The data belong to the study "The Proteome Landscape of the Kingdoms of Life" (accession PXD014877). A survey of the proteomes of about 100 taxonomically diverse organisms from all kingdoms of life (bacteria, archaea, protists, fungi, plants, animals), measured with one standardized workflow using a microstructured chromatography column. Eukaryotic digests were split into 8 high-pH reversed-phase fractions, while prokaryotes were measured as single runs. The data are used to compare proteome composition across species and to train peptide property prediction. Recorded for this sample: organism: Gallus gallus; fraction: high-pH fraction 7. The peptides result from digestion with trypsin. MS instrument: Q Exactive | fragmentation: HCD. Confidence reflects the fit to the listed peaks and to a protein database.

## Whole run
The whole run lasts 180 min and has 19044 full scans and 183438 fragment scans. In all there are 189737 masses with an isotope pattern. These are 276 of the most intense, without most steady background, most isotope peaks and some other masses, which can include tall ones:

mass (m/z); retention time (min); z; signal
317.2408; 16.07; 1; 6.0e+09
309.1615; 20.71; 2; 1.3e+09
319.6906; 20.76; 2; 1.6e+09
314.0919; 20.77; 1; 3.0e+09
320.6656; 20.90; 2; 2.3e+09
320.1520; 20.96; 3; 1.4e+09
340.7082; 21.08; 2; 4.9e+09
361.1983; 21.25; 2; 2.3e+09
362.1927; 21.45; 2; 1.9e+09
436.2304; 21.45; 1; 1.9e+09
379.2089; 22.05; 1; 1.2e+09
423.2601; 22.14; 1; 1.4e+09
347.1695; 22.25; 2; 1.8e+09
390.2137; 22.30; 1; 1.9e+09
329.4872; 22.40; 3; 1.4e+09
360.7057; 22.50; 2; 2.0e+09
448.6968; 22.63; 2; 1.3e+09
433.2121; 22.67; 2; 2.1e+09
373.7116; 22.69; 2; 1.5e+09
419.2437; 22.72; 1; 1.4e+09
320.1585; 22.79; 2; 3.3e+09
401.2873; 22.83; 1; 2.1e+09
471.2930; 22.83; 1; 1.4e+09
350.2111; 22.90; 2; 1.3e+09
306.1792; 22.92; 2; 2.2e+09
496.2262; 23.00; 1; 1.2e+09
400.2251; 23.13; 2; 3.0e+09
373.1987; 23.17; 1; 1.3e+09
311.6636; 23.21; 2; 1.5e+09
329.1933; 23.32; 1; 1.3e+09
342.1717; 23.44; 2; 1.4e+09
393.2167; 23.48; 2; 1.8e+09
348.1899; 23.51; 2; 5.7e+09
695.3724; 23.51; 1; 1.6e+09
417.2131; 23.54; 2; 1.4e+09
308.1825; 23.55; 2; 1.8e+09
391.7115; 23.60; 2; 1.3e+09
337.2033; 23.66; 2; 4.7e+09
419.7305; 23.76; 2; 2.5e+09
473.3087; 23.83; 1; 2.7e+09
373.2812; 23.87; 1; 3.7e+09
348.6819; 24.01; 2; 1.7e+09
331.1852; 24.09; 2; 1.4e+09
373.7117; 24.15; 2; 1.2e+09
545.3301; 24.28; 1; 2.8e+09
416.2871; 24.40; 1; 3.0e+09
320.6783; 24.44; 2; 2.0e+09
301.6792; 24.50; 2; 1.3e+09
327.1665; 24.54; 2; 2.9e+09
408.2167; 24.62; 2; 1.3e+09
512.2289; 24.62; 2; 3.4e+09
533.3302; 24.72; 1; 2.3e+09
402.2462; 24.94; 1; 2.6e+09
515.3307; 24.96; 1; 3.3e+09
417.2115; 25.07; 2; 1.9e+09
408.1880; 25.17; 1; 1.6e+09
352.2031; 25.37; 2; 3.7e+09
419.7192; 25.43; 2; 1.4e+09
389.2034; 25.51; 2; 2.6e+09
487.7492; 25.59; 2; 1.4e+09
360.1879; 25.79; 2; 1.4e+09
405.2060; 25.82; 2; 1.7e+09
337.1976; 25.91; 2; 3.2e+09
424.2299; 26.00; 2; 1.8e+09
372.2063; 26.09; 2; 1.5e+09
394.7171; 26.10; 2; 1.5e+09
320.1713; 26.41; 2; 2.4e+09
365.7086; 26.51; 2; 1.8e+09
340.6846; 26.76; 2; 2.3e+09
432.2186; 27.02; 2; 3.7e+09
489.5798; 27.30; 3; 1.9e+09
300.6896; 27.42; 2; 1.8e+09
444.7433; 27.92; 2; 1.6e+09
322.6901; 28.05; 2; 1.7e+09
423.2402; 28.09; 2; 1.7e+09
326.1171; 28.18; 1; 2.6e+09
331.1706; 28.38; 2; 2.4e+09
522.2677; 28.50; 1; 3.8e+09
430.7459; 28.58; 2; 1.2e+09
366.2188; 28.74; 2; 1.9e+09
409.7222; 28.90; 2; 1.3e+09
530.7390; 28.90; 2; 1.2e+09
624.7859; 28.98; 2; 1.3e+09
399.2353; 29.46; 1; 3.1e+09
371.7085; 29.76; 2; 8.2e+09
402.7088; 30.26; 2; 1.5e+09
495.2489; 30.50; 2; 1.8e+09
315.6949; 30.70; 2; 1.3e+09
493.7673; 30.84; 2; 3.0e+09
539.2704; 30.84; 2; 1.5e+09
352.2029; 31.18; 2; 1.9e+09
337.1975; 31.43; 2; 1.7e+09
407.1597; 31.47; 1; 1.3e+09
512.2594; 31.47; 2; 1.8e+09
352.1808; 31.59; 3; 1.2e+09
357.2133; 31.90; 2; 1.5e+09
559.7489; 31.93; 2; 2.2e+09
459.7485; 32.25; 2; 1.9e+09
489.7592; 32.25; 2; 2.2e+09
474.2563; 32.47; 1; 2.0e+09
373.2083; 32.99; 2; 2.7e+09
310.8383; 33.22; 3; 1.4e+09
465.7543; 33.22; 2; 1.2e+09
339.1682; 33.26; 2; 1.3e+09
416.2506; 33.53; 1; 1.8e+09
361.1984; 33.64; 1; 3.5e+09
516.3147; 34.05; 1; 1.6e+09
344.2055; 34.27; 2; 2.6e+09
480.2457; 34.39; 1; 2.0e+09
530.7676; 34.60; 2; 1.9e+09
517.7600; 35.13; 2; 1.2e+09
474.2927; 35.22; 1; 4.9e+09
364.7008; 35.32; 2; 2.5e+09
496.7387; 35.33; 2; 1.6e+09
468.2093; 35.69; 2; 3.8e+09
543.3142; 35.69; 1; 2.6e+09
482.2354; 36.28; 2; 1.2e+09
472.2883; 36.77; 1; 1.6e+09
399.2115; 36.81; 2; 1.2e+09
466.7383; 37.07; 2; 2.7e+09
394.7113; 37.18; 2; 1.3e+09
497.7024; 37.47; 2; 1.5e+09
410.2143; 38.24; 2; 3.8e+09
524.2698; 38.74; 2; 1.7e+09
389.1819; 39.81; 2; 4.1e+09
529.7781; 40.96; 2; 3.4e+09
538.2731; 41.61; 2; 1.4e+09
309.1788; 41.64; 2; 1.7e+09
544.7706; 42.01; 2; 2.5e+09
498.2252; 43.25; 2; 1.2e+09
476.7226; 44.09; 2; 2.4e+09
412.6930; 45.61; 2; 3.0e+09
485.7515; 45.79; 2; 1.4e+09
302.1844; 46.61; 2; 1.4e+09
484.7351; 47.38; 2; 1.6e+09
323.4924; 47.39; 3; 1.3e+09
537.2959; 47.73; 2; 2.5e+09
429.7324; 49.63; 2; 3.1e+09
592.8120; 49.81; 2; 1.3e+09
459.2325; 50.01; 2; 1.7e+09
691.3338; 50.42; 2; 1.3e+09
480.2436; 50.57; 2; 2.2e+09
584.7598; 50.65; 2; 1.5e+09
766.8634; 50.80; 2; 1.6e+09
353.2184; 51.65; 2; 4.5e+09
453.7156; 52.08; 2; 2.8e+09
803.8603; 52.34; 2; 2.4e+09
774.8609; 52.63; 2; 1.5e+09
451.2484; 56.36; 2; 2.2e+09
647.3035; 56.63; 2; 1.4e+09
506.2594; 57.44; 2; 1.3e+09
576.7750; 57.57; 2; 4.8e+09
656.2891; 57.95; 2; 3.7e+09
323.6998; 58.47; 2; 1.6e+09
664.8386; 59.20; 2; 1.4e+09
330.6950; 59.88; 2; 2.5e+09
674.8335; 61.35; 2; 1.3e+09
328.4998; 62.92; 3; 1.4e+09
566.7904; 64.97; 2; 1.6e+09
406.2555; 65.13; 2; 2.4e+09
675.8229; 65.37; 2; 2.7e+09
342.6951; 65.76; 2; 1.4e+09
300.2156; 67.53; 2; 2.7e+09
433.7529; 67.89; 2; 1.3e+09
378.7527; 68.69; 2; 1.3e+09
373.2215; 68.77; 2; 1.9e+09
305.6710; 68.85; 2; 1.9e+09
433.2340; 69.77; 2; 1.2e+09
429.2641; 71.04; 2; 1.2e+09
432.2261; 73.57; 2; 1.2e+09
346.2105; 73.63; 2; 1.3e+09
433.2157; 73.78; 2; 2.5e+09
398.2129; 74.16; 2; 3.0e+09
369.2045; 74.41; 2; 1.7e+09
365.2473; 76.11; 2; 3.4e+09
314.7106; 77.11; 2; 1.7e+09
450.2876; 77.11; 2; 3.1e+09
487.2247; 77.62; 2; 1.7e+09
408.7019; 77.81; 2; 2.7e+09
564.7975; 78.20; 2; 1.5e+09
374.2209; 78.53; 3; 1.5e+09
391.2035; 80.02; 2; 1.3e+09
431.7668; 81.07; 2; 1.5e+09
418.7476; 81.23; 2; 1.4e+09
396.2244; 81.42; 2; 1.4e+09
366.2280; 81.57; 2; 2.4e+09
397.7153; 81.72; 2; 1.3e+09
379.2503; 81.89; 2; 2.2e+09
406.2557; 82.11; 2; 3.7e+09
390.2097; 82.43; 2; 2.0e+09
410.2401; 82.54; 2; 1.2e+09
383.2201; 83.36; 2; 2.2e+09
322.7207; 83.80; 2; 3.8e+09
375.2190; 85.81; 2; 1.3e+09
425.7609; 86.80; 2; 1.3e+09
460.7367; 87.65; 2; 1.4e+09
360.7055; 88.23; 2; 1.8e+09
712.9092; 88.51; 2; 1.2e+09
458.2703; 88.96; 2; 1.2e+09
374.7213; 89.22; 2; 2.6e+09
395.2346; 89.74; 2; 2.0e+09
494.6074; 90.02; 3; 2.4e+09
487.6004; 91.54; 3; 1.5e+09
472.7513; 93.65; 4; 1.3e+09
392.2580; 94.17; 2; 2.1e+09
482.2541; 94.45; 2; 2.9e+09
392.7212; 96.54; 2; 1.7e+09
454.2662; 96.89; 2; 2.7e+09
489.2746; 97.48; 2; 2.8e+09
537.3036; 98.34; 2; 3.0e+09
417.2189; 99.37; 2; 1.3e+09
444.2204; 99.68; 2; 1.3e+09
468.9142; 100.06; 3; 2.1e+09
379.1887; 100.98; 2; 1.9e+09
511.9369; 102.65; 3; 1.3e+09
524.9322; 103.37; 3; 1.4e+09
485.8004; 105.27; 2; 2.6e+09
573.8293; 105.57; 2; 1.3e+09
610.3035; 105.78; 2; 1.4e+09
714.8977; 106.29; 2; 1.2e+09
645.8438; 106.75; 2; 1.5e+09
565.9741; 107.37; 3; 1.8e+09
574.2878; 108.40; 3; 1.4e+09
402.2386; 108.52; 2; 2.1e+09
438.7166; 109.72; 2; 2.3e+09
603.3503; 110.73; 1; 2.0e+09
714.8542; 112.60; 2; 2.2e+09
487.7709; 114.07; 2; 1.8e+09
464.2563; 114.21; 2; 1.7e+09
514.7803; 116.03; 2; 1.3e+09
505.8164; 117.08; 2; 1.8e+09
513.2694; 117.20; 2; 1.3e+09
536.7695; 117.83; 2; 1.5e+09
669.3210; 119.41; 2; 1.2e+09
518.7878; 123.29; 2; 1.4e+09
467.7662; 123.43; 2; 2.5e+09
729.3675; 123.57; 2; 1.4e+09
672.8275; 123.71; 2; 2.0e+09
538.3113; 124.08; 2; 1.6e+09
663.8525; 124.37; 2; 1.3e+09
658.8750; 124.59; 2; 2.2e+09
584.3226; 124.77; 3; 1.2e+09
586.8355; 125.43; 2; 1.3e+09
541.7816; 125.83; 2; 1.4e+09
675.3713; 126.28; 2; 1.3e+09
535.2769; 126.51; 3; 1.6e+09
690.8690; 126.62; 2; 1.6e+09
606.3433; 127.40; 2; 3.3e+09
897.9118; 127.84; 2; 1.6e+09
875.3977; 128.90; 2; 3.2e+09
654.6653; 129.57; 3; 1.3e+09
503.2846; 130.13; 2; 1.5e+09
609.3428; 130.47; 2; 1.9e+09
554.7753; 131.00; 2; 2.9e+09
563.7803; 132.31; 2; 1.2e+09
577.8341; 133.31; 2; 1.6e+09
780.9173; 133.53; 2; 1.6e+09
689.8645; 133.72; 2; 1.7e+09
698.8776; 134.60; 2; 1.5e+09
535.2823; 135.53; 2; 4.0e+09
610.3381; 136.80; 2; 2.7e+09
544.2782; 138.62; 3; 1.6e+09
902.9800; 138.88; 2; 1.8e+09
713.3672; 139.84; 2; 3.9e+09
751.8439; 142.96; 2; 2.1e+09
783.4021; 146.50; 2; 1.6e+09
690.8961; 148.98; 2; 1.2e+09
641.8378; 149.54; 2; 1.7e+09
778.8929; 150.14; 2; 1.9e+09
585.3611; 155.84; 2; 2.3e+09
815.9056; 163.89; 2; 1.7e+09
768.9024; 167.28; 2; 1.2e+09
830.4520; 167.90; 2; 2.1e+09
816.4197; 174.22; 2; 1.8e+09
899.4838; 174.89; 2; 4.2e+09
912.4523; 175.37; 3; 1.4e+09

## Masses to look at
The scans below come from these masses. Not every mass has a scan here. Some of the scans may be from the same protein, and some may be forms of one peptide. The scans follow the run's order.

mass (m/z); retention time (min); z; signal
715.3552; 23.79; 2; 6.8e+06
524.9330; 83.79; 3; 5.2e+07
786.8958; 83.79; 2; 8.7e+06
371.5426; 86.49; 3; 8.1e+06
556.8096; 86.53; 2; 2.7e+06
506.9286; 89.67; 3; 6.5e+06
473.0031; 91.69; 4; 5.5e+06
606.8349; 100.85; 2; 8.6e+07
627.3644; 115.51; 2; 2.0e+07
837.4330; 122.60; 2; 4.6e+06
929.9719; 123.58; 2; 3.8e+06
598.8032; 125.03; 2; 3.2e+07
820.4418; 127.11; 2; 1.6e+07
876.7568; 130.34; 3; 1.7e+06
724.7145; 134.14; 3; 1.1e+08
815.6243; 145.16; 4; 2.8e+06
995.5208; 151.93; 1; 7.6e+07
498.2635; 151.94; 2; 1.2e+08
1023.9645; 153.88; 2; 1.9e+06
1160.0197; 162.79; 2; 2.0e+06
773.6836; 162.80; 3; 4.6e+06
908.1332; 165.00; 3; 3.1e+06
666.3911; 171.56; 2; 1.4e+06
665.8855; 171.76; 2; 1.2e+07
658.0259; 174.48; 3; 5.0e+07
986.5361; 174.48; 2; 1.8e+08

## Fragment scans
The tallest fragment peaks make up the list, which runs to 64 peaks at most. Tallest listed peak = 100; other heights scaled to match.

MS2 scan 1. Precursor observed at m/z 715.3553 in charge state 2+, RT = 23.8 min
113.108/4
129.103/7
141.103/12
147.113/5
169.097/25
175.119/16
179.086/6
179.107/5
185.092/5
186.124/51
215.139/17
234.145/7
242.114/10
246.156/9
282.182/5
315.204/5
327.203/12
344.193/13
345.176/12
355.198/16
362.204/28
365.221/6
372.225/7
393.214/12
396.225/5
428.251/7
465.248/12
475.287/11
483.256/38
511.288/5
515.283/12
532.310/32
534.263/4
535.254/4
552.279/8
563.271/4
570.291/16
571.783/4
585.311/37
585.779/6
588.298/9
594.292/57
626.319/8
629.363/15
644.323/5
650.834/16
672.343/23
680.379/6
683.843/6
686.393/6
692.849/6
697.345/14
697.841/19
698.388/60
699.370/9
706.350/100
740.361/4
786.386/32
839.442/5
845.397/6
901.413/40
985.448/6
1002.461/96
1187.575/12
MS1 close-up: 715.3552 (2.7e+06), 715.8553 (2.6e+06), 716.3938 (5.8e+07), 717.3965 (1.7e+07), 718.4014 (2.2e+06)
Candidate peptides:
1. ELK(+57.02)TDNSPNQAR [fairly high, 90%]
Peak labels: 175.119: y(1) +R, 246.156: y(2) +A, 585.311: y(5) +PNQ, 672.343: y(6) +S, 786.386: y(7) +N, 901.413: y(8) +D, 1002.461: y(9) +T, 1187.575: y(10) +K(+57.02), 594.292: y(10)(2+), 650.834: y(11)(2+) +L, 428.251: b(3) +ELK(+57.02), 644.323: b(5) +TD, 845.397: b(7) +NS, 585.779: y(10)-17(2+), 511.288: b(4)-18, 626.319: b(5)-18, 740.361: b(6)-18, 215.139: a(2), 706.350: p-18(2+), 185.092: int SP, 515.283: int LK(+57.02)TD

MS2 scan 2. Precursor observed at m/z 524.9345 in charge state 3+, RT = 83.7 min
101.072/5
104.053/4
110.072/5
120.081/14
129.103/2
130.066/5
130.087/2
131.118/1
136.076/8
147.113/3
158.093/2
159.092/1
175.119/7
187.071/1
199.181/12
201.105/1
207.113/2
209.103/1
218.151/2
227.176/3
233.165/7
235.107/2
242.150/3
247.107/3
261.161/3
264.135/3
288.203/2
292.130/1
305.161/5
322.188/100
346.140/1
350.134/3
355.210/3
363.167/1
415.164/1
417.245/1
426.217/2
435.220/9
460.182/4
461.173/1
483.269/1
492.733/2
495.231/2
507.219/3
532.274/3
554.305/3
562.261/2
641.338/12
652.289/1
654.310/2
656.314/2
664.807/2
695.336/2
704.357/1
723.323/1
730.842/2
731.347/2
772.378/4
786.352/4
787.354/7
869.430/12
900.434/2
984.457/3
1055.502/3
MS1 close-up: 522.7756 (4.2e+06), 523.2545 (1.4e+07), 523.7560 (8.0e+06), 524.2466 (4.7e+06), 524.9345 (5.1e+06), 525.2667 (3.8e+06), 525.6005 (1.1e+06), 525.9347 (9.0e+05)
Candidate peptides:
1. LLQYADPMSAQHAK [high, 99%]
Peak labels: 147.113: y(1) +K, 218.151: y(2) +A, 355.210: y(3) +H, 483.269: y(4) +Q, 554.305: y(5) +A, 641.338: y(6) +S, 772.378: y(7) +M, 869.430: y(8) +P, 435.220: y(8)(2+), 984.457: y(9) +D, 492.733: y(9)(2+), 1055.502: y(10) +A, 227.176: b(2) +LL, 704.357: b(6), 129.103: y(1)-18, 130.087: y(1)-17, 426.217: y(8)-18(2+), 664.807: y(12)-18(2+), 199.181: a(2), 350.134: int YAD, 363.167: int QYA, 415.164: int ADPM, 652.289: int PMSAQH, 101.072: Q immonium, 104.053: M immonium, 110.072: H immonium, 136.076: Y immonium

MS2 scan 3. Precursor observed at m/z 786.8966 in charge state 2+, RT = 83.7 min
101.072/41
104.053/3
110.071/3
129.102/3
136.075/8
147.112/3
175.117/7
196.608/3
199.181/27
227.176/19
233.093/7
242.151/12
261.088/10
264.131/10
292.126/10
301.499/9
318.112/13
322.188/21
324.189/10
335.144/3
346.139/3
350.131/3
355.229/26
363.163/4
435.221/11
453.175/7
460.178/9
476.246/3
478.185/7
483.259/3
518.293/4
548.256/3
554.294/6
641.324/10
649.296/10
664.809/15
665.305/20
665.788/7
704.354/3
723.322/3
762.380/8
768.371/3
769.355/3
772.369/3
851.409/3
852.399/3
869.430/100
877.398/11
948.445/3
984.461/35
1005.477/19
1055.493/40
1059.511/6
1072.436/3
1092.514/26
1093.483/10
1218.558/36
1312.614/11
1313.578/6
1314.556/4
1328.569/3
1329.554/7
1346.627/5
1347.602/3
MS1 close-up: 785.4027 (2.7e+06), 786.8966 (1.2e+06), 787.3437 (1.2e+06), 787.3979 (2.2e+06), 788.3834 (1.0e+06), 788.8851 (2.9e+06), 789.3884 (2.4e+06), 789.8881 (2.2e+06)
The same neutral mass as scan 2, at another charge and at about the same time. Shared peaks include scan 2's y(4), y(5), y(6), y(7), y(8), y(8)(2+), y(9) and y(10).
Candidate peptides:
1. LLQYADPMSAQHAK [high, 99%]
Peak labels: 147.112: y(1) +K, 483.259: y(4) +QHA, 554.294: y(5) +A, 641.324: y(6) +S, 772.369: y(7) +M, 869.430: y(8) +P, 435.221: y(8)(2+), 984.461: y(9) +D, 1055.493: y(10) +A, 1218.558: y(11) +Y, 1346.627: y(12) +Q, 227.176: b(2) +LL, 355.229: b(3) +Q, 518.293: b(4) +Y, 704.354: b(6) +AD, 129.102: y(1)-18, 851.409: y(8)-18, 852.399: y(8)-17, 664.809: y(12)-18(2+), 665.305: y(12)-17(2+), 199.181: a(2), 264.131: int QY-28, 292.126: int QY, 350.131: int YAD, 363.163: int QYA, 476.246: int LQYA, 101.072: Q immonium, 104.053: M immonium, 110.071: H immonium, 136.075: Y immonium

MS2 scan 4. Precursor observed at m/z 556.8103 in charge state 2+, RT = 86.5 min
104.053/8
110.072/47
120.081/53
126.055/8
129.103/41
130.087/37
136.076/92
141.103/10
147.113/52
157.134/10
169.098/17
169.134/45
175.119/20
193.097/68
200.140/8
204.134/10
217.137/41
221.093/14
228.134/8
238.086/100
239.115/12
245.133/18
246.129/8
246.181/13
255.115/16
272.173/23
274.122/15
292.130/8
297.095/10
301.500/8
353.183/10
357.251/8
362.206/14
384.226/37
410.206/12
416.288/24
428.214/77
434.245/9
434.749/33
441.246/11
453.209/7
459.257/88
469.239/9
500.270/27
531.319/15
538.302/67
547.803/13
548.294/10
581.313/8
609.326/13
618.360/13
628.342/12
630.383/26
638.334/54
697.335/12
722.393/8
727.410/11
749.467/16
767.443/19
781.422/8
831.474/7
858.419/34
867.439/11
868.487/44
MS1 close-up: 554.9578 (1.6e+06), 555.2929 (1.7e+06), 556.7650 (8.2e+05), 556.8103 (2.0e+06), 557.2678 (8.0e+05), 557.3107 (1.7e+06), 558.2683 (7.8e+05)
Candidate peptides:
1. LMTHVDLGVK [high, 99%]
Peak labels: 147.113: y(1) +K, 246.181: y(2) +V, 416.288: y(4) +LG, 531.319: y(5) +D, 630.383: y(6) +V, 767.443: y(7) +H, 384.226: y(7)(2+), 868.487: y(8) +T, 434.749: y(8)(2+), 500.270: y(9)(2+) +M, 245.133: b(2) +LM, 697.335: b(6), 867.439: b(8) +LG, 129.103: y(1)-18, 130.087: y(1)-17, 217.137: a(2), 547.803: p-18(2+), 548.294: p-17(2+), 453.209: int THVD, 104.053: M immonium, 110.072: H immonium

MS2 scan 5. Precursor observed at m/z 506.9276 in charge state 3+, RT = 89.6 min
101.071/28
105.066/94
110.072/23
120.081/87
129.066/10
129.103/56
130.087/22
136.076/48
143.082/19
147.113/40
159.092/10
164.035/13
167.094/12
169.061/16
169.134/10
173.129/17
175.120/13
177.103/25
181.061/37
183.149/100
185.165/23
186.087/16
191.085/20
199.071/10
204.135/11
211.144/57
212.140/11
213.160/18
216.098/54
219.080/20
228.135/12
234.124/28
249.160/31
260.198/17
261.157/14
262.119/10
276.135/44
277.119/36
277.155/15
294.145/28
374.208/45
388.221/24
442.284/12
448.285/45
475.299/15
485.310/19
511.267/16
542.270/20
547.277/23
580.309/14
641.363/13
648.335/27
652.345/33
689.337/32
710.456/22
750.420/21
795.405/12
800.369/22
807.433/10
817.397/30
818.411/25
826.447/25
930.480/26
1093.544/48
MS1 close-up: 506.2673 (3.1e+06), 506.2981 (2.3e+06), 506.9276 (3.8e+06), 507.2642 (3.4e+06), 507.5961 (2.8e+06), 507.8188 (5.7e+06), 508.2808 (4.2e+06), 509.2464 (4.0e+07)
Candidate peptides:
1. SQPIYIQFSNH(+57.02)K [medium, 70%]
Peak labels: 147.113: y(1) +K, 542.270: y(4) +SNH(+57.02), 689.337: y(5) +F, 817.397: y(6) +Q, 930.480: y(7) +I, 1093.544: y(8) +Y, 547.277: y(8)(2+), 652.345: y(10)(2+) +PI, 216.098: b(2) +SQ, 129.103: y(1)-18, 130.087: y(1)-17, 800.369: y(6)-17, 199.071: b(2)-17, 374.208: int PIY, 101.071: Q immonium, 110.072: H immonium, 120.081: F immonium, 136.076: Y immonium

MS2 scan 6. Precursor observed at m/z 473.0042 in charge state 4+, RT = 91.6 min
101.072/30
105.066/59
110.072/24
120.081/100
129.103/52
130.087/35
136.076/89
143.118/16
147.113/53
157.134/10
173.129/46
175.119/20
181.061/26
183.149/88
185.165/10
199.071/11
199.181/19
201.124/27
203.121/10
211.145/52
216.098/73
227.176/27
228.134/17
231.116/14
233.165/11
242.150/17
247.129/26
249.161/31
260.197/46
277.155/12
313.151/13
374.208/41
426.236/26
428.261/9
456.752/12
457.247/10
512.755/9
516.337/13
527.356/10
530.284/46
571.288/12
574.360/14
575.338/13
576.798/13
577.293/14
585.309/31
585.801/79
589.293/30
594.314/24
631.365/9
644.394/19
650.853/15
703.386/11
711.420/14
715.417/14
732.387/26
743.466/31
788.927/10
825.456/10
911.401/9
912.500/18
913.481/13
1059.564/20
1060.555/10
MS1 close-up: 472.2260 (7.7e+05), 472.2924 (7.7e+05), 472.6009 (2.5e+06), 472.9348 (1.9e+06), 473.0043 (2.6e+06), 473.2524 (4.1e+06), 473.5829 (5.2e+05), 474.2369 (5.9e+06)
Candidate peptides:
1. SQPIYIQFSNHK(+57.02)ELK [medium, 65%]
2. SQPIYIQFSNHKE(+57.02)LK [very low, 5%]
The doubt is over which residue is modified.
Peak labels for the first candidate: 147.113: y(1) +K, 260.197: y(2) +L, 574.360: y(4) +K(+57.02)E, 711.420: y(5) +H, 825.456: y(6) +N, 912.500: y(7) +S, 456.752: y(7)(2+), 1059.564: y(8) +F, 530.284: y(8)(2+), 594.314: y(9)(2+) +Q, 650.853: y(10)(2+) +I, 732.387: y(11)(2+) +Y, 788.927: y(12)(2+) +I, 216.098: b(2) +SQ, 313.151: b(3) +P, 426.236: b(4) +I, 589.293: b(5) +Y, 129.103: y(1)-18, 130.087: y(1)-17, 585.309: y(9)-18(2+), 585.801: y(9)-17(2+), 199.071: b(2)-17, 571.288: b(5)-18, 183.149: int PI-28, 211.145: int PI, 242.150: int IQ, 249.161: int IY-28, 277.155: int IY, 374.208: int PIY, 101.072: Q immonium, 110.072: H immonium, 120.081: F immonium, 136.076: Y immonium

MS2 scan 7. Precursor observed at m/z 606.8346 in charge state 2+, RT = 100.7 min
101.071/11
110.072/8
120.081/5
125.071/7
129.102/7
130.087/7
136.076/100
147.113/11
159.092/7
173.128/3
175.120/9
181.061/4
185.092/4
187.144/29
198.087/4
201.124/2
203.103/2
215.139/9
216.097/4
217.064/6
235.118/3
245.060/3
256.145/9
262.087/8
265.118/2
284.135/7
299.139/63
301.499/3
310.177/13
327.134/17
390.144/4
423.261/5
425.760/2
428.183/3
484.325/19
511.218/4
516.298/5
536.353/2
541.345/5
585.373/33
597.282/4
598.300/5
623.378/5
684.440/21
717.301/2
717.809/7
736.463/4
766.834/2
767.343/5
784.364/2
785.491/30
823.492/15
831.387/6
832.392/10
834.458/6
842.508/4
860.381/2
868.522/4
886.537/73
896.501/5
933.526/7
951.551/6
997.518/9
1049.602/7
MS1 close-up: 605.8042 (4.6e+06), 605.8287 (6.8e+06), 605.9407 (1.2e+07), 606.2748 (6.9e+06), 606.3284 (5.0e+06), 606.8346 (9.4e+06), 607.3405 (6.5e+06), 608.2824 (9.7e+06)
Candidate peptides:
1. YYTTVTPVLR [high, 99%]
Peak labels: 175.120: y(1) +R, 484.325: y(4) +PVL, 585.373: y(5) +T, 684.440: y(6) +V, 785.491: y(7) +T, 886.537: y(8) +T, 1049.602: y(9) +Y, 327.134: b(2) +YY, 428.183: b(3) +T, 868.522: y(8)-18, 516.298: y(9)-18(2+), 511.218: b(4)-18, 299.139: a(2), 173.128: int TV-28, 185.092: int TT-18, 201.124: int TV, 203.103: int TT, 265.118: int YT, 136.076: Y immonium

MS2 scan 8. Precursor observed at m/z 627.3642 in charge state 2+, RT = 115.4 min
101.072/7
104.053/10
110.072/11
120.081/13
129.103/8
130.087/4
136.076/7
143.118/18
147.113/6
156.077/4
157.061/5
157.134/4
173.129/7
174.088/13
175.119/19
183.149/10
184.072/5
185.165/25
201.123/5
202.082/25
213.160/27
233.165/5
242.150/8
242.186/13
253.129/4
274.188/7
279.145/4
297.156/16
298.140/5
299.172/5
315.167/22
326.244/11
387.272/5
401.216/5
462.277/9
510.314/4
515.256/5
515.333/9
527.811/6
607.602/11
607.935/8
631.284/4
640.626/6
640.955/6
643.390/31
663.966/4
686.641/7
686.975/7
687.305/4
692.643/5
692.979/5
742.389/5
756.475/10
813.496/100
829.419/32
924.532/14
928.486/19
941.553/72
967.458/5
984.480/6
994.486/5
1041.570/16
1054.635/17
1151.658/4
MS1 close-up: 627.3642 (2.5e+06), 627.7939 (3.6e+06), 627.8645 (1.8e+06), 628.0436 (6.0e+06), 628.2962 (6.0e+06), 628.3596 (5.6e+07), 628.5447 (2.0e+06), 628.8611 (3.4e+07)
Candidate peptides:
1. VLLVSNLNPER [high, 99%]
Peak labels: 175.119: y(1) +R, 401.216: y(3) +PE, 515.256: y(4) +N, 742.389: y(6) +NL, 829.419: y(7) +S, 928.486: y(8) +V, 1041.570: y(9) +L, 213.160: b(2) +VL, 326.244: b(3) +L, 185.165: a(2), 297.156: int SNL-18, 315.167: int SNL

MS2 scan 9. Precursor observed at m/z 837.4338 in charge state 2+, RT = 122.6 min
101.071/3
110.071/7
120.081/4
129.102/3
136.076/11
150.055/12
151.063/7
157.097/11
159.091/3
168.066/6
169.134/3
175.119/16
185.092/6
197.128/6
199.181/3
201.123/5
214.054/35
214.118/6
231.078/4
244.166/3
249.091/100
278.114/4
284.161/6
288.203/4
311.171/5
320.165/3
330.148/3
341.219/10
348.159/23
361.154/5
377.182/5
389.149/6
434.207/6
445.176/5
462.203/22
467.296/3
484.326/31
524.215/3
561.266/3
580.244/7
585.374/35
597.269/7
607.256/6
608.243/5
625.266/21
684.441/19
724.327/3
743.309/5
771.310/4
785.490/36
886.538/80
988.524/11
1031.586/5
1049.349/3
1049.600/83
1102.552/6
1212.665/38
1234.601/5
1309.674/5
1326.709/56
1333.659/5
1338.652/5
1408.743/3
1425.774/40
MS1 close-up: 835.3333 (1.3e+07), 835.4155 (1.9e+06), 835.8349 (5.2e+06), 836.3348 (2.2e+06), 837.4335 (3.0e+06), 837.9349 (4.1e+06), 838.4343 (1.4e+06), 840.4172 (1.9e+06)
Relative to scan 7, this peptide measures about 461.20 Da heavier. Shared peaks include scan 7's y(1), y(4), y(5), y(6), y(7), y(8) and y(9).
Candidate peptides:
1. TM(+15.99)VNYYTTVTPVLR [high, 99%]
Peak labels: 175.119: y(1) +R, 288.203: y(2) +L, 484.326: y(4) +PV, 585.374: y(5) +T, 684.441: y(6) +V, 785.490: y(7) +T, 886.538: y(8) +T, 1049.600: y(9) +Y, 1212.665: y(10) +Y, 1326.709: y(11) +N, 1425.774: y(12) +V, 249.091: b(2) +TM(+15.99), 348.159: b(3) +V, 462.203: b(4) +N, 625.266: b(5) +Y, 467.296: y(4)-17, 1031.586: y(9)-18, 1309.674: y(11)-17, 1408.743: y(12)-17, 185.092: b(2)-64, 231.078: b(2)-18, 284.161: b(3)-64, 330.148: b(3)-18, 445.176: b(4)-17, 561.266: b(5)-64, 607.256: b(5)-18, 608.243: b(5)-17, 724.327: b(6)-64, 771.310: b(6)-17, 320.165: a(3), 434.207: a(4), 597.269: a(5), 169.134: int PV-28, 197.128: int PV, 201.123: int TV, 214.118: int VN, 278.114: int NY, 361.154: int M(+15.99)VN, 377.182: int VNY, 524.215: int M(+15.99)VNY, 136.076: Y immonium

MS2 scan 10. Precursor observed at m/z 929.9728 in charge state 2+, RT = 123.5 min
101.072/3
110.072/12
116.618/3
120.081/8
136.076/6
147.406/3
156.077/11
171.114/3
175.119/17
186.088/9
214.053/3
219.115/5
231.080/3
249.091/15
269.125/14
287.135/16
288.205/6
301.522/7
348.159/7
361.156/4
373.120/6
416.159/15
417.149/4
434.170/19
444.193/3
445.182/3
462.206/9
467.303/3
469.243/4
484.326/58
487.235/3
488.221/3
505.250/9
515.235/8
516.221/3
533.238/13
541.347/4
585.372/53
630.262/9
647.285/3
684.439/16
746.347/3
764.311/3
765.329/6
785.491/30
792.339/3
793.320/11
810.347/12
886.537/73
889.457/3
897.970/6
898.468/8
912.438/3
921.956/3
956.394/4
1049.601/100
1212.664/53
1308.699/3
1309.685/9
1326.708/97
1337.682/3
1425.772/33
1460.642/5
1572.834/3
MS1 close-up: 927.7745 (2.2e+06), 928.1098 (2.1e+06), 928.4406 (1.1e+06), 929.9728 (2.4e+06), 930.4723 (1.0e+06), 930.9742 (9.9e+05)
Compared with scan 9, this peptide measures about 185.08 Da heavier. The peaks in common include scan 9's y(5), y(6), y(7), y(8), y(9), y(10), y(11) and y(12). Shifted by that mass: scan 9's b(2) to 434.170 (b(4) here), b(3) to 533.238 (b(5) here), b(4) to 647.285 (b(6) here), b(5) to 810.347 (b(7) here).
Candidate peptides:
1. ANTM(+15.99)VNYYTTVTPVLR [high, 99%]
Peak labels: 175.119: y(1) +R, 288.205: y(2) +L, 484.326: y(4) +PV, 585.372: y(5) +T, 684.439: y(6) +V, 785.491: y(7) +T, 886.537: y(8) +T, 1049.601: y(9) +Y, 1212.664: y(10) +Y, 1326.708: y(11) +N, 1425.772: y(12) +V, 186.088: b(2) +AN, 287.135: b(3) +T, 434.170: b(4) +M(+15.99), 533.238: b(5) +V, 647.285: b(6) +N, 810.347: b(7) +Y, 467.303: y(4)-17, 1308.699: y(11)-18, 1309.685: y(11)-17, 269.125: b(3)-18, 416.159: b(4)-18, 417.149: b(4)-17, 469.243: b(5)-64, 515.235: b(5)-18, 630.262: b(6)-17, 746.347: b(7)-64, 792.339: b(7)-18, 793.320: b(7)-17, 956.394: b(8)-17, 897.970: p-64(2+), 231.080: int TM(+15.99)-18, 249.091: int TM(+15.99), 348.159: int TM(+15.99)V, 361.156: int M(+15.99)VN, 462.206: int NTM(+15.99)V, 136.076: Y immonium, 898.468: p-64(2+) 13C

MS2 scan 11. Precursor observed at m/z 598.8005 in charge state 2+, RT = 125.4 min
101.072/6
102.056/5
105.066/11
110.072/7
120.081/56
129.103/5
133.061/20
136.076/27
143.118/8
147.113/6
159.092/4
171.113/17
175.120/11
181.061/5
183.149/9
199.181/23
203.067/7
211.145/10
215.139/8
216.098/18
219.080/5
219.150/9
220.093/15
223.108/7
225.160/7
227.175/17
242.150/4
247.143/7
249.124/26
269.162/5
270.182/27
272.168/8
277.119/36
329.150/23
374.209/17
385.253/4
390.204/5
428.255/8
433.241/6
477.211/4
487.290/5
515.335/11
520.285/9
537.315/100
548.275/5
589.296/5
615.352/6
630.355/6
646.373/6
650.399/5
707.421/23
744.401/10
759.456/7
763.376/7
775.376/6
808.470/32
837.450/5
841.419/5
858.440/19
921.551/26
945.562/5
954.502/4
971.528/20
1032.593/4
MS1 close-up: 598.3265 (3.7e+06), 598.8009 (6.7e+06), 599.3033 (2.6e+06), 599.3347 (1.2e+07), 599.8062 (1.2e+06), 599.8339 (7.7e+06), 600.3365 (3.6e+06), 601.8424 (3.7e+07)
Candidate peptides:
1. SQPIYIQFSN [medium, 70%]
Peak labels: 133.061: y(1) +N, 220.093: y(2) +S, 216.098: b(2) +SQ, 589.296: b(5) +PIY, 203.067: y(2)-17, 477.211: y(4)-18, 101.072: Q immonium, 120.081: F immonium, 136.076: Y immonium

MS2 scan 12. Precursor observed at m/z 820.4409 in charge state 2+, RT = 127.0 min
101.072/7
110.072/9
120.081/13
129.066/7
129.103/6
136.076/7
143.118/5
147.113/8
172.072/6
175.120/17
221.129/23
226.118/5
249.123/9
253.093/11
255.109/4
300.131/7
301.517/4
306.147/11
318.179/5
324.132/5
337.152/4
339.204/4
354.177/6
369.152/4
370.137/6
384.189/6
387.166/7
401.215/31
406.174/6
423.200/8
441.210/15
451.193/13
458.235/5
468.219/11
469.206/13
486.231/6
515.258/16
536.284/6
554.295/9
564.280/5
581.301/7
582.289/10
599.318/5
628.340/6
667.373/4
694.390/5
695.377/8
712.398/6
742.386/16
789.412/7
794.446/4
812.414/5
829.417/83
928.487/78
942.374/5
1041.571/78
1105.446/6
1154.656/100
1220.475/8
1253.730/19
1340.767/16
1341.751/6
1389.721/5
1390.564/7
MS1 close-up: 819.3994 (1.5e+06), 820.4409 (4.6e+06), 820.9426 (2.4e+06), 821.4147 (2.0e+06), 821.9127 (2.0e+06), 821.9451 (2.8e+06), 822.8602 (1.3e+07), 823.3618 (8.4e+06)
Against scan 8, the neutral mass is about 386.15 Da heavier. The peaks in common include that scan's y(1), y(3), y(4), y(6), y(7), y(8) and y(9). Shifted by that mass: that scan's b(2) to 599.318 (b(7) here), b(3) to 712.398 (b(8) here).
Candidate peptides:
1. GAGNSVLLVSNLNPER [high, 99%]
Peak labels: 175.120: y(1) +R, 401.215: y(3) +PE, 515.258: y(4) +N, 628.340: y(5) +L, 742.386: y(6) +N, 829.417: y(7) +S, 928.487: y(8) +V, 1041.571: y(9) +L, 1154.656: y(10) +L, 1253.730: y(11) +V, 1340.767: y(12) +S, 129.066: b(2) +GA, 300.131: b(4) +GN, 387.166: b(5) +S, 486.231: b(6) +V, 599.318: b(7) +L, 712.398: b(8) +L, 384.189: y(3)-17, 369.152: b(5)-18, 370.137: b(5)-17, 468.219: b(6)-18, 469.206: b(6)-17, 581.301: b(7)-18, 582.289: b(7)-17, 694.390: b(8)-18, 695.377: b(8)-17, 794.446: b(9)-17, 101.072: a(2), 458.235: a(6), 172.072: int GN

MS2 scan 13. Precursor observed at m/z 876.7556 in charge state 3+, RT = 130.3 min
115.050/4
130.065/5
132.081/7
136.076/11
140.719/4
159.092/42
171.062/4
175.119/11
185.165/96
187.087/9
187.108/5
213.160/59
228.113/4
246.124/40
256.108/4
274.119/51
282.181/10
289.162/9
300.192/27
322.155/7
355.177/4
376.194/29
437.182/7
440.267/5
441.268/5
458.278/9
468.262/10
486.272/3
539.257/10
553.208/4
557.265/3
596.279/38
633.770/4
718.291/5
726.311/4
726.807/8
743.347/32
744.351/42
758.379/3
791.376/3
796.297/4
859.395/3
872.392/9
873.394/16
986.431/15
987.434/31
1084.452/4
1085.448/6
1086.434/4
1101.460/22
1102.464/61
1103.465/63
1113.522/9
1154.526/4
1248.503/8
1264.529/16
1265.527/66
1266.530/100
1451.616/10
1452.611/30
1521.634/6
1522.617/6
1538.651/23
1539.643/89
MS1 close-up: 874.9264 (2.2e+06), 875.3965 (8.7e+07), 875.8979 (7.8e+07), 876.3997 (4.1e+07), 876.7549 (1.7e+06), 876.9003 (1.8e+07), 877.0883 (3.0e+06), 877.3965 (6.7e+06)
Candidate peptides: no peptide assigned

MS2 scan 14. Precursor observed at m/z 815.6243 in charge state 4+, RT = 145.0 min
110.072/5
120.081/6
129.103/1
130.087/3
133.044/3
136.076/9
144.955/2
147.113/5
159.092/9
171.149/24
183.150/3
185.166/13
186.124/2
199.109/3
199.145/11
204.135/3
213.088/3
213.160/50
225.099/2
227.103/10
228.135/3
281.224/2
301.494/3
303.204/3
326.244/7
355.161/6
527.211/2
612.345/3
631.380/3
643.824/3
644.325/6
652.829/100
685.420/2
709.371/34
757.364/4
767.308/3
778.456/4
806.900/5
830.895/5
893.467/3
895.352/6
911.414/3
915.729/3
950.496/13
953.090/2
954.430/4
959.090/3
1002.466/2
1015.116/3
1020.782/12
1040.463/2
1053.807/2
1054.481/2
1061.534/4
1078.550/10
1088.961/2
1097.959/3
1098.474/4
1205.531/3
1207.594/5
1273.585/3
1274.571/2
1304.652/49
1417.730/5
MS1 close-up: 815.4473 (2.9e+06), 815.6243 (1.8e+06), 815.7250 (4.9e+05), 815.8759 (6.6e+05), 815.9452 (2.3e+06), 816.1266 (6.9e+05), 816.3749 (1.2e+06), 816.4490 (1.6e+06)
Candidate peptides:
1. VVWESLHNVDGDSC(+57.02)FC(+57.02)DTQFHLSHALGK with an M+1 precursor [fairly high, 85%]
Peak labels: 147.113: y(1) +K, 204.135: y(2) +G, 612.345: y(6), 757.364: y(13)(2+), 830.895: y(14)(2+) +F, 954.430: y(16)(2+) +SC(+57.02), 1040.463: y(18)(2+) +GD, 1097.959: y(19)(2+) +D, 915.729: y(24)(3+), 1020.782: y(26)(3+) +WE, 1053.807: y(27)(3+) +V, 199.145: b(2) +VV, 129.103: y(1)-18, 130.087: y(1)-17, 186.124: y(2)-18, 1088.961: y(19)-18(2+), 171.149: a(2), 110.072: H immonium, 120.081: F immonium, 133.044: C(cam) immonium, 159.092: W immonium

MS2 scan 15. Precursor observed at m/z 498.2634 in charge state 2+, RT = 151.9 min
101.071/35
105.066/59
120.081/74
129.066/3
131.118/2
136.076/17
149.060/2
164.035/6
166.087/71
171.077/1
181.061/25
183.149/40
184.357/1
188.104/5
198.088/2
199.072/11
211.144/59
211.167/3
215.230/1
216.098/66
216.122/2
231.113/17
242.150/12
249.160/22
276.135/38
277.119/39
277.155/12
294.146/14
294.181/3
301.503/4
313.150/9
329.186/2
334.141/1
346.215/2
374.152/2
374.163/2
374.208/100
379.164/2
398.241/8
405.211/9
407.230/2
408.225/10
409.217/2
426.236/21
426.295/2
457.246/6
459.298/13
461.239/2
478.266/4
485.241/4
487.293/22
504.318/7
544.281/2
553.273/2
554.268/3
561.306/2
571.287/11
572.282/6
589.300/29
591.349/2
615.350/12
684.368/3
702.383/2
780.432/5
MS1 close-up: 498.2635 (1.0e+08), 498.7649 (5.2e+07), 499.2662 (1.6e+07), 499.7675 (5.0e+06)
Candidate peptides:
1. SQPIYIQF [high, 99%]
Peak labels: 166.087: y(1) +F, 294.146: y(2) +Q, 407.230: y(3) +I, 780.432: y(6) +PIY, 216.098: b(2) +SQ, 313.150: b(3) +P, 426.236: b(4) +I, 589.300: b(5) +Y, 702.383: b(6) +I, 276.135: y(2)-18, 277.119: y(2)-17, 198.088: b(2)-18, 199.072: b(2)-17, 408.225: b(4)-18, 571.287: b(5)-18, 684.368: b(6)-18, 188.104: a(2), 398.241: a(4), 561.306: a(5), 183.149: int PI-28, 211.144: int PI, 242.150: int IQ, 249.160: int IY-28, 277.155: int IY, 374.208: int PIY, 405.211: int YIQ, 487.293: int PIYI, 615.350: int PIYIQ, 101.071: Q immonium, 120.081: F immonium, 136.076: Y immonium

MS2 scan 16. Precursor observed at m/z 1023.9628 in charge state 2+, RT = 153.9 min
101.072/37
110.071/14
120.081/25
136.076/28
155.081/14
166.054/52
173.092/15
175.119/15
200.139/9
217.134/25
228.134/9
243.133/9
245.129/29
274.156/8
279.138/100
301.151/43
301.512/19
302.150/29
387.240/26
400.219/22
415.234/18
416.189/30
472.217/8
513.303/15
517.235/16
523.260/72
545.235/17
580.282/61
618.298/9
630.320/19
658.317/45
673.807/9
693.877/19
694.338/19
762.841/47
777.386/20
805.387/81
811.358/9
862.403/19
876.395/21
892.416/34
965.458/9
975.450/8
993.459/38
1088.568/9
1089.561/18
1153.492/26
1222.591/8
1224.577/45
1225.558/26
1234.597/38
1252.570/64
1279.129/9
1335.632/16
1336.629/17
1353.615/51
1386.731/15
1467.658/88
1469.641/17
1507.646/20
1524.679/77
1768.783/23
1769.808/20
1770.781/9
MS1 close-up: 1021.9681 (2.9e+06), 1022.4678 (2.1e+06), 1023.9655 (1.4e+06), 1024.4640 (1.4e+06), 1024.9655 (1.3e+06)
Candidate peptides:
1. RGSDELFSTC(+57.02)VTNGPFIM(+15.99) [high, 99%]
Peak labels: 166.054: y(1) +M(+15.99), 279.138: y(2) +I, 523.260: y(4) +PF, 580.282: y(5) +G, 416.189: b(4), 545.235: b(5) +E, 658.317: b(6) +L, 805.387: b(7) +F, 892.416: b(8) +S, 993.459: b(9) +T, 1153.492: b(10) +C(+57.02), 1252.570: b(11) +V, 1353.615: b(12) +T, 1467.658: b(13) +N, 1524.679: b(14) +G, 762.841: b(14)(2+), 1768.783: b(16) +PF, 1769.808: y(16)-64, 975.450: b(9)-18, 1507.646: b(14)-17, 876.395: b(16)-17(2+), 517.235: a(5), 630.320: a(6), 777.386: a(7), 1224.577: a(11), 155.081: int GP, 217.134: int PF-28, 243.133: int EL, 245.129: int PF, 302.150: int GPF, 415.234: int GPFI, 120.081: F immonium

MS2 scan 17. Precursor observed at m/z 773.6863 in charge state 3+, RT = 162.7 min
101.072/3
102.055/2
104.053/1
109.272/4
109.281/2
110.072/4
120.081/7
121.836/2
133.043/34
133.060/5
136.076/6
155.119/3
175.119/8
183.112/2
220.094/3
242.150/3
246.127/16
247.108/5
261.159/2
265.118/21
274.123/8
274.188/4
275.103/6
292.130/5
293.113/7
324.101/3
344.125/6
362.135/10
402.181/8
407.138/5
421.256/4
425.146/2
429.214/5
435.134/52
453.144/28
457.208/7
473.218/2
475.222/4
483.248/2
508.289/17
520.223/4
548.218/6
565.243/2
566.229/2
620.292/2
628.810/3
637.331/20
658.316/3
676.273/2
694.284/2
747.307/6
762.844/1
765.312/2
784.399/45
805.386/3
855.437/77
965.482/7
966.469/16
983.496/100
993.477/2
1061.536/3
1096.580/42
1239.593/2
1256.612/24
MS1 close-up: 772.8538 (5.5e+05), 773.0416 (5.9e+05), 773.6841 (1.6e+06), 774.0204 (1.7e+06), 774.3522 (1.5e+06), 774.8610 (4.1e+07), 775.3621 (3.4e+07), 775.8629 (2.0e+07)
Against scan 16, the neutral mass is about 272.13 Da heavier. Recurring here: scan 16's b(6), b(7), b(9) and b(14)(2+).
Candidate peptides:
1. RGSDELFSTC(+57.02)VTNGPFIMSSN [medium, 65%]
Peak labels: 133.060: y(1) +N, 220.094: y(2) +S, 658.316: b(6), 805.386: b(7) +F, 993.477: b(9) +ST, 762.844: b(14)(2+), 102.055: E immonium, 104.053: M immonium, 120.081: F immonium, 133.043: C(cam) immonium

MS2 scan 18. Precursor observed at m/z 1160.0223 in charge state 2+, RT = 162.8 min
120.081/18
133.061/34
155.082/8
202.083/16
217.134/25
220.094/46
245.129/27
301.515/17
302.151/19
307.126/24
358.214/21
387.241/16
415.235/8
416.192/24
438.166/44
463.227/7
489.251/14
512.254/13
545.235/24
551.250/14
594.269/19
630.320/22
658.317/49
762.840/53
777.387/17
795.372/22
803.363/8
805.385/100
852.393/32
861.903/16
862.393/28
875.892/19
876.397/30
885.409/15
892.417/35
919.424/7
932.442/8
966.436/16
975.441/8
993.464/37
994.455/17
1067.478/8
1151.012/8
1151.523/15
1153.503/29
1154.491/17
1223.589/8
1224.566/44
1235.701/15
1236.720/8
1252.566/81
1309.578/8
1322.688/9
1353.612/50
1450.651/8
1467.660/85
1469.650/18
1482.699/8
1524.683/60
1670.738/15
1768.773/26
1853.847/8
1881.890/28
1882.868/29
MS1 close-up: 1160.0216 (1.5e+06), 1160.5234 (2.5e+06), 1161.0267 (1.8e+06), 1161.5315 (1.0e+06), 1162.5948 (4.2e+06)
Relative to scan 16, this peptide measures about 272.12 Da heavier. Shared peaks include that scan's b(8), b(9), b(10), b(11), b(12), b(13), b(14) and b(14)(2+). Moved by the same mass: that scan's y(1) to 438.166 (y(4) here), y(2) to 551.250 (y(5) here), y(4) to 795.372 (y(7) here), y(5) to 852.393 (y(8) here).
Candidate peptides:
1. RGSDELFSTC(+57.02)VTNGPFIMSSN [high, 99%]
Peak labels: 133.061: y(1) +N, 220.094: y(2) +S, 307.126: y(3) +S, 438.166: y(4) +M, 551.250: y(5) +I, 795.372: y(7) +PF, 852.393: y(8) +G, 966.436: y(9) +N, 1067.478: y(10) +T, 416.192: b(4), 545.235: b(5) +E, 658.317: b(6) +L, 805.385: b(7) +F, 892.417: b(8) +S, 993.464: b(9) +T, 1153.503: b(10) +C(+57.02), 1252.566: b(11) +V, 1353.612: b(12) +T, 1467.660: b(13) +N, 1524.683: b(14) +G, 762.840: b(14)(2+), 1881.890: b(17) +PFI, 202.083: y(2)-18, 875.892: b(16)-18(2+), 876.397: b(16)-17(2+), 932.442: b(17)-18(2+), 630.320: a(6), 777.387: a(7), 1224.566: a(11), 1151.012: p-18(2+), 1151.523: p-17(2+), 155.082: int GP, 217.134: int PF-28, 245.129: int PF, 302.151: int GPF, 358.214: int PFI, 415.235: int GPFI, 489.251: int PFIM, 120.081: F immonium

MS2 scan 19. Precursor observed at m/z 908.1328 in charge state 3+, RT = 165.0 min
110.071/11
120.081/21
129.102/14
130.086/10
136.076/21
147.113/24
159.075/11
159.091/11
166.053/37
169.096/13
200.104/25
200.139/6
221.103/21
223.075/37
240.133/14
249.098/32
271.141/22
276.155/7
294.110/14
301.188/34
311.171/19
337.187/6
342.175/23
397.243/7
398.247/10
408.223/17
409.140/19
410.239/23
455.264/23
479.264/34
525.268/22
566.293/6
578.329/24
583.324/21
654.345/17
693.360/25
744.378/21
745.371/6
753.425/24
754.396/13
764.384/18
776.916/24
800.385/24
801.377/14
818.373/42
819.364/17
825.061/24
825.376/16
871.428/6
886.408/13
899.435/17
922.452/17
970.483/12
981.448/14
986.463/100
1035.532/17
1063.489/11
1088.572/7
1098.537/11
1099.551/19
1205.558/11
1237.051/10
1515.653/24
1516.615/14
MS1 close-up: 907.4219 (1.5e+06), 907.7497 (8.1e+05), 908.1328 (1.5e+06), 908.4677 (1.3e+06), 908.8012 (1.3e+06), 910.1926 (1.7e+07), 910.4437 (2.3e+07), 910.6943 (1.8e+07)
Candidate peptides:
1. AQAALQAVNSVQSGNLALPAPAAAVDAGM(+15.99) [high, 99%]
Peak labels: 166.053: y(1) +M(+15.99), 223.075: y(2) +G, 294.110: y(3) +A, 409.140: y(4) +D, 818.373: y(9), 986.463: y(11) +PA, 1099.551: y(12) +L, 200.104: b(2) +AQ, 271.141: b(3) +A, 342.175: b(4) +A, 455.264: b(5) +L, 583.324: b(6) +Q, 654.345: b(7) +A, 753.425: b(8) +V, 159.075: y(2)-64, 566.293: b(6)-17, 240.133: int APA, 311.171: int APAA, 337.187: int PAPA, 408.223: int PAPAA, 410.239: int PAAAV, 479.264: int PAPAAA, 525.268: int PAAAVD

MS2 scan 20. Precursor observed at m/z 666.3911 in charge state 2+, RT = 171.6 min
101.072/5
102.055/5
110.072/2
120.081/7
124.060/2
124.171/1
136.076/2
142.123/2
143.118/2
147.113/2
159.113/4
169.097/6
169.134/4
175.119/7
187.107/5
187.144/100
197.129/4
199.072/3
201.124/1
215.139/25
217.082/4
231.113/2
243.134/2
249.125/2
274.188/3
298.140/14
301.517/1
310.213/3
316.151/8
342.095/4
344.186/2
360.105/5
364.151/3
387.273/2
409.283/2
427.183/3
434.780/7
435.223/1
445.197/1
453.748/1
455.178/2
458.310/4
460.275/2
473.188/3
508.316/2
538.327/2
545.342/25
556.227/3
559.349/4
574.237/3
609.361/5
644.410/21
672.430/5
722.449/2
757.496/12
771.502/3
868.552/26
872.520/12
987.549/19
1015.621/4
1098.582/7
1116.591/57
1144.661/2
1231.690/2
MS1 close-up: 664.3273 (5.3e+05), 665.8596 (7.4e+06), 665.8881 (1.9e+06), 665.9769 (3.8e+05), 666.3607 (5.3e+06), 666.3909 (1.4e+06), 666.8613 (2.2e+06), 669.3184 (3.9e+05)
Candidate peptides:
1. VSEFPVIVEALK with an M+1 precursor [fairly high, 90%]
Peak labels: 147.113: y(1) +K, 460.275: y(4) +EAL, 559.349: y(5) +V, 672.430: y(6) +I, 771.502: y(7) +V, 868.552: y(8) +P, 434.780: y(8)(2+), 1015.621: y(9) +F, 508.316: y(9)(2+), 1144.661: y(10) +E, 1231.690: y(11) +S, 187.107: b(2) +VS, 316.151: b(3) +E, 169.097: b(2)-18, 298.140: b(3)-18, 159.113: a(2), 310.213: int PVI, 364.151: int SEF, 409.283: int PVIV, 538.327: int PVIVE, 609.361: int PVIVEA, 102.055: E immonium, 120.081: F immonium

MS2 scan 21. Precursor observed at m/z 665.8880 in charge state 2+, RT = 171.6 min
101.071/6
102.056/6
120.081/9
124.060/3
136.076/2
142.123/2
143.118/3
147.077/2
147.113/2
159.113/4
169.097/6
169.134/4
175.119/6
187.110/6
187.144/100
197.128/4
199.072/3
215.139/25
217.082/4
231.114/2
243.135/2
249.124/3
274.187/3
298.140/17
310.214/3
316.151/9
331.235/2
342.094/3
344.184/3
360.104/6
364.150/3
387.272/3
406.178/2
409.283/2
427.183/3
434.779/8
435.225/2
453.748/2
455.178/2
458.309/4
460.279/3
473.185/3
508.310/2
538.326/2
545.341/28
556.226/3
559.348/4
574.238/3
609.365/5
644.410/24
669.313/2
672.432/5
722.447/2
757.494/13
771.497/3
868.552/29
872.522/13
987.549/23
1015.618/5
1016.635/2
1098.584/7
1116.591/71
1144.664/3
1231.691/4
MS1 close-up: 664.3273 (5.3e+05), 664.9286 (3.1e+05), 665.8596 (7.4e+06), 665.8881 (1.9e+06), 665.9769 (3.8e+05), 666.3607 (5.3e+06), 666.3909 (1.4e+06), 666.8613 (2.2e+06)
Candidate peptides:
1. VSEFPVIVEALK [fairly high, 90%]
Peak labels: 147.113: y(1) +K, 331.235: y(3) +AL, 460.279: y(4) +E, 559.348: y(5) +V, 672.432: y(6) +I, 771.497: y(7) +V, 868.552: y(8) +P, 434.779: y(8)(2+), 1015.618: y(9) +F, 508.310: y(9)(2+), 1144.664: y(10) +E, 1231.691: y(11) +S, 187.110: b(2) +VS, 316.151: b(3) +E, 169.097: b(2)-18, 298.140: b(3)-18, 159.113: a(2), 310.214: int PVI, 364.150: int SEF, 409.283: int PVIV, 538.326: int PVIVE, 609.365: int PVIVEA, 102.056: E immonium, 120.081: F immonium
Probably mixed in: TIEDDLVSALVR (2+, m/z 665.86): 175.119: y(1), 215.139: b(2), 274.187: y(2), 344.184: b(3), 387.272: y(3), 458.309: y(4), 545.341: y(5), 574.238: b(5), 644.410: y(6), 757.494: y(7), 872.522: y(8), 987.549: y(9), 1116.591: y(10)

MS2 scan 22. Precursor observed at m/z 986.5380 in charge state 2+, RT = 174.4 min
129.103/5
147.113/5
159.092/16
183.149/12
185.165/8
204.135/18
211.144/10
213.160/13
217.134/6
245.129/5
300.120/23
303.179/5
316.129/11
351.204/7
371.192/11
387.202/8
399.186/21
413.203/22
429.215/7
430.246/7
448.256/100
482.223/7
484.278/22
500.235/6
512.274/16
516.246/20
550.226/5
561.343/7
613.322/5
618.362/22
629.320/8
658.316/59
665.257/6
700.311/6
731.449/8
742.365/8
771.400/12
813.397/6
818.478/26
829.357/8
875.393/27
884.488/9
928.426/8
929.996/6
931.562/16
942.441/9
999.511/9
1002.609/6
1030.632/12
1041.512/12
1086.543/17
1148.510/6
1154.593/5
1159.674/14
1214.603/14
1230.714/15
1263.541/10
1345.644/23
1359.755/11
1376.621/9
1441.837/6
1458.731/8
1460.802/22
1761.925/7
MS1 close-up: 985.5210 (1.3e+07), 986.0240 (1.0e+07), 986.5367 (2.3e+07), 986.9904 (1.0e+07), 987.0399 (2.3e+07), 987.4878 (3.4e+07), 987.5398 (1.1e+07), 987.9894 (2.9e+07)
Candidate peptides:
1. LPSDVTEAEVISLGLPFGK [fairly high, 95%]
Peak labels: 147.113: y(1) +K, 204.135: y(2) +G, 351.204: y(3) +F, 448.256: y(4) +P, 561.343: y(5) +L, 618.362: y(6) +G, 731.449: y(7) +L, 818.478: y(8) +S, 931.562: y(9) +I, 1030.632: y(10) +V, 1159.674: y(11) +E, 1230.714: y(12) +A, 1359.755: y(13) +E, 1460.802: y(14) +T, 1761.925: y(17) +SDV, 929.996: y(18)(2+) +P, 211.144: b(2) +LP, 413.203: b(4) +SD, 512.274: b(5) +V, 613.322: b(6) +T, 742.365: b(7) +E, 813.397: b(8) +A, 942.441: b(9) +E, 1041.512: b(10) +V, 1154.593: b(11) +I, 129.103: y(1)-18, 430.246: y(4)-18, 183.149: a(2), 484.278: a(5), 185.165: int VI-28, 213.160: int VI, 217.134: int PF-28, 245.129: int PF, 300.120: int PSD, 399.186: int PSDV, 500.235: int PSDVT

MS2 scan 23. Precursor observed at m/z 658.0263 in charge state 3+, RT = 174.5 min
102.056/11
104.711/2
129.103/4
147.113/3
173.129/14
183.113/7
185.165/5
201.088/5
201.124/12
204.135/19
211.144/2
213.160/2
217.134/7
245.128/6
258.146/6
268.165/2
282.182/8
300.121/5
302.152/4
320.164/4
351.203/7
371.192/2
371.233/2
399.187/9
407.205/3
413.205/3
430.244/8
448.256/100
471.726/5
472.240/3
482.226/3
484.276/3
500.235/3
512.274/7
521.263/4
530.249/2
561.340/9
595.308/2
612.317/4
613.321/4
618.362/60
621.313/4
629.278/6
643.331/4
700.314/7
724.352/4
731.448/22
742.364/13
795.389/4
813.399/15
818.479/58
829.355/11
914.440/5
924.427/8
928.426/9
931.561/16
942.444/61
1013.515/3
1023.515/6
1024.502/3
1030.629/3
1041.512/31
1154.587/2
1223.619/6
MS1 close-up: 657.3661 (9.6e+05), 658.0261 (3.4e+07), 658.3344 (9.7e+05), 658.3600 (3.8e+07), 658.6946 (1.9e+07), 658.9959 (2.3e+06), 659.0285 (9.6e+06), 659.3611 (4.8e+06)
The same neutral mass as scan 22, in a different charge state and at about the same time. The peaks in common include that scan's y(3), y(4), y(5), y(6), y(7), y(8), y(9) and y(10).
Candidate peptides:
1. LPSDVTEAEVISLGLPFGK [fairly high, 90%]
2. PLSDVTEAEVISLGLPFGK [very low, 5%]
The peaks leave doubt about the order of one residue pair.
Peak labels for the first candidate: 147.113: y(1) +K, 204.135: y(2) +G, 351.203: y(3) +F, 448.256: y(4) +P, 561.340: y(5) +L, 618.362: y(6) +G, 731.448: y(7) +L, 818.479: y(8) +S, 931.561: y(9) +I, 1030.629: y(10) +V, 211.144: b(2) +LP, 413.205: b(4) +SD, 512.274: b(5) +V, 613.321: b(6) +T, 742.364: b(7) +E, 813.399: b(8) +A, 942.444: b(9) +E, 1041.512: b(10) +V, 1154.587: b(11) +I, 129.103: y(1)-18, 430.244: y(4)-18, 595.308: b(6)-18, 724.352: b(7)-18, 795.389: b(8)-18, 924.427: b(9)-18, 1223.619: b(12)-18, 484.276: a(5), 1013.515: a(10), 173.129: int VT-28, 183.113: int VT-18, 185.165: int VI-28, 201.088: int EA, 201.124: int VT, 213.160: int VI, 217.134: int PF-28, 245.128: int PF, 258.146: int SLG, 268.165: int GLP, 300.121: int PSD, 302.152: int PFG, 371.233: int ISLG, 399.187: int PSDV, 500.235: int PSDVT, 629.278: int PSDVTE, 102.056: E immonium

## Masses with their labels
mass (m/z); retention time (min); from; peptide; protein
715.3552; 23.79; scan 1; ELK(+57.02)TDNSPNQAR; PTBP1
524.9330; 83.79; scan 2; LLQYADPMSAQHAK; PTBP1
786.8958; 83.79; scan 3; LLQYADPMSAQHAK; PTBP1
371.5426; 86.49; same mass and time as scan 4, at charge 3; LMTHVDLGVK; RIC8B
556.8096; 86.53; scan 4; LMTHVDLGVK; RIC8B
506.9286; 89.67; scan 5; SQPIYIQFSNH(+57.02)K (uncertain); PTBP1, if the peptide is right
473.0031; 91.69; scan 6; SQPIYIQFSNHK(+57.02)ELK (uncertain); PTBP1, if the peptide is right
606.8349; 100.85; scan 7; YYTTVTPVLR; PTBP1
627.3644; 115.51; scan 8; VLLVSNLNPER; PTBP1
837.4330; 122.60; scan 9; TM(+15.99)VNYYTTVTPVLR; PTBP1
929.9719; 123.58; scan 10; ANTM(+15.99)VNYYTTVTPVLR; PTBP1
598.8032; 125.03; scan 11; SQPIYIQFSN (uncertain); PTBP1, if the peptide is right
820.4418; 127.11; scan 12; GAGNSVLLVSNLNPER; PTBP1
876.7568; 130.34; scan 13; unknown; -
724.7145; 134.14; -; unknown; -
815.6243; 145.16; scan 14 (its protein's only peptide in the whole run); VVWESLHNVDGDSC(+57.02)FC(+57.02)DTQFHLSHALGK with an M+1 precursor; FAM63A (rests on one peptide)
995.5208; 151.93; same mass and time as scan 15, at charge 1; SQPIYIQF; PTBP1
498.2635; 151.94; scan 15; SQPIYIQF; PTBP1
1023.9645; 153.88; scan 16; RGSDELFSTC(+57.02)VTNGPFIM(+15.99); PTBP1
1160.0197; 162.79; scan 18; RGSDELFSTC(+57.02)VTNGPFIMSSN; PTBP1
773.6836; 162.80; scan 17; RGSDELFSTC(+57.02)VTNGPFIMSSN (uncertain); PTBP1, if the peptide is right
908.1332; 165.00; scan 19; AQAALQAVNSVQSGNLALPAPAAAVDAGM(+15.99); PTBP1
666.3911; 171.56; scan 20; VSEFPVIVEALK with an M+1 precursor; RIC8B
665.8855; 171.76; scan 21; VSEFPVIVEALK; RIC8B
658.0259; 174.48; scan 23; LPSDVTEAEVISLGLPFGK; PTBP1
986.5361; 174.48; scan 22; LPSDVTEAEVISLGLPFGK; PTBP1

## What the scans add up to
- Scans 1, 2, 3, 7, 8, 9, 10, 12, 15, 16, 18, 19, 22 and 23: 12 peptides of Polypyrimidine tract-binding protein 1 (PTBP1, A0A8V1ABY0). These scans cover residues 14-34, 66-84, 107-130, 135-175, 225-238 and 362-377 of its 560 residues. Scans 5, 6, 11 and 17 may belong here too.
- Scans 4, 20 and 21: 2 peptides of Synembryn (RIC8B, A0A1D5PF61). These scans cover residues 110-121 and 389-398 of its 537 residues.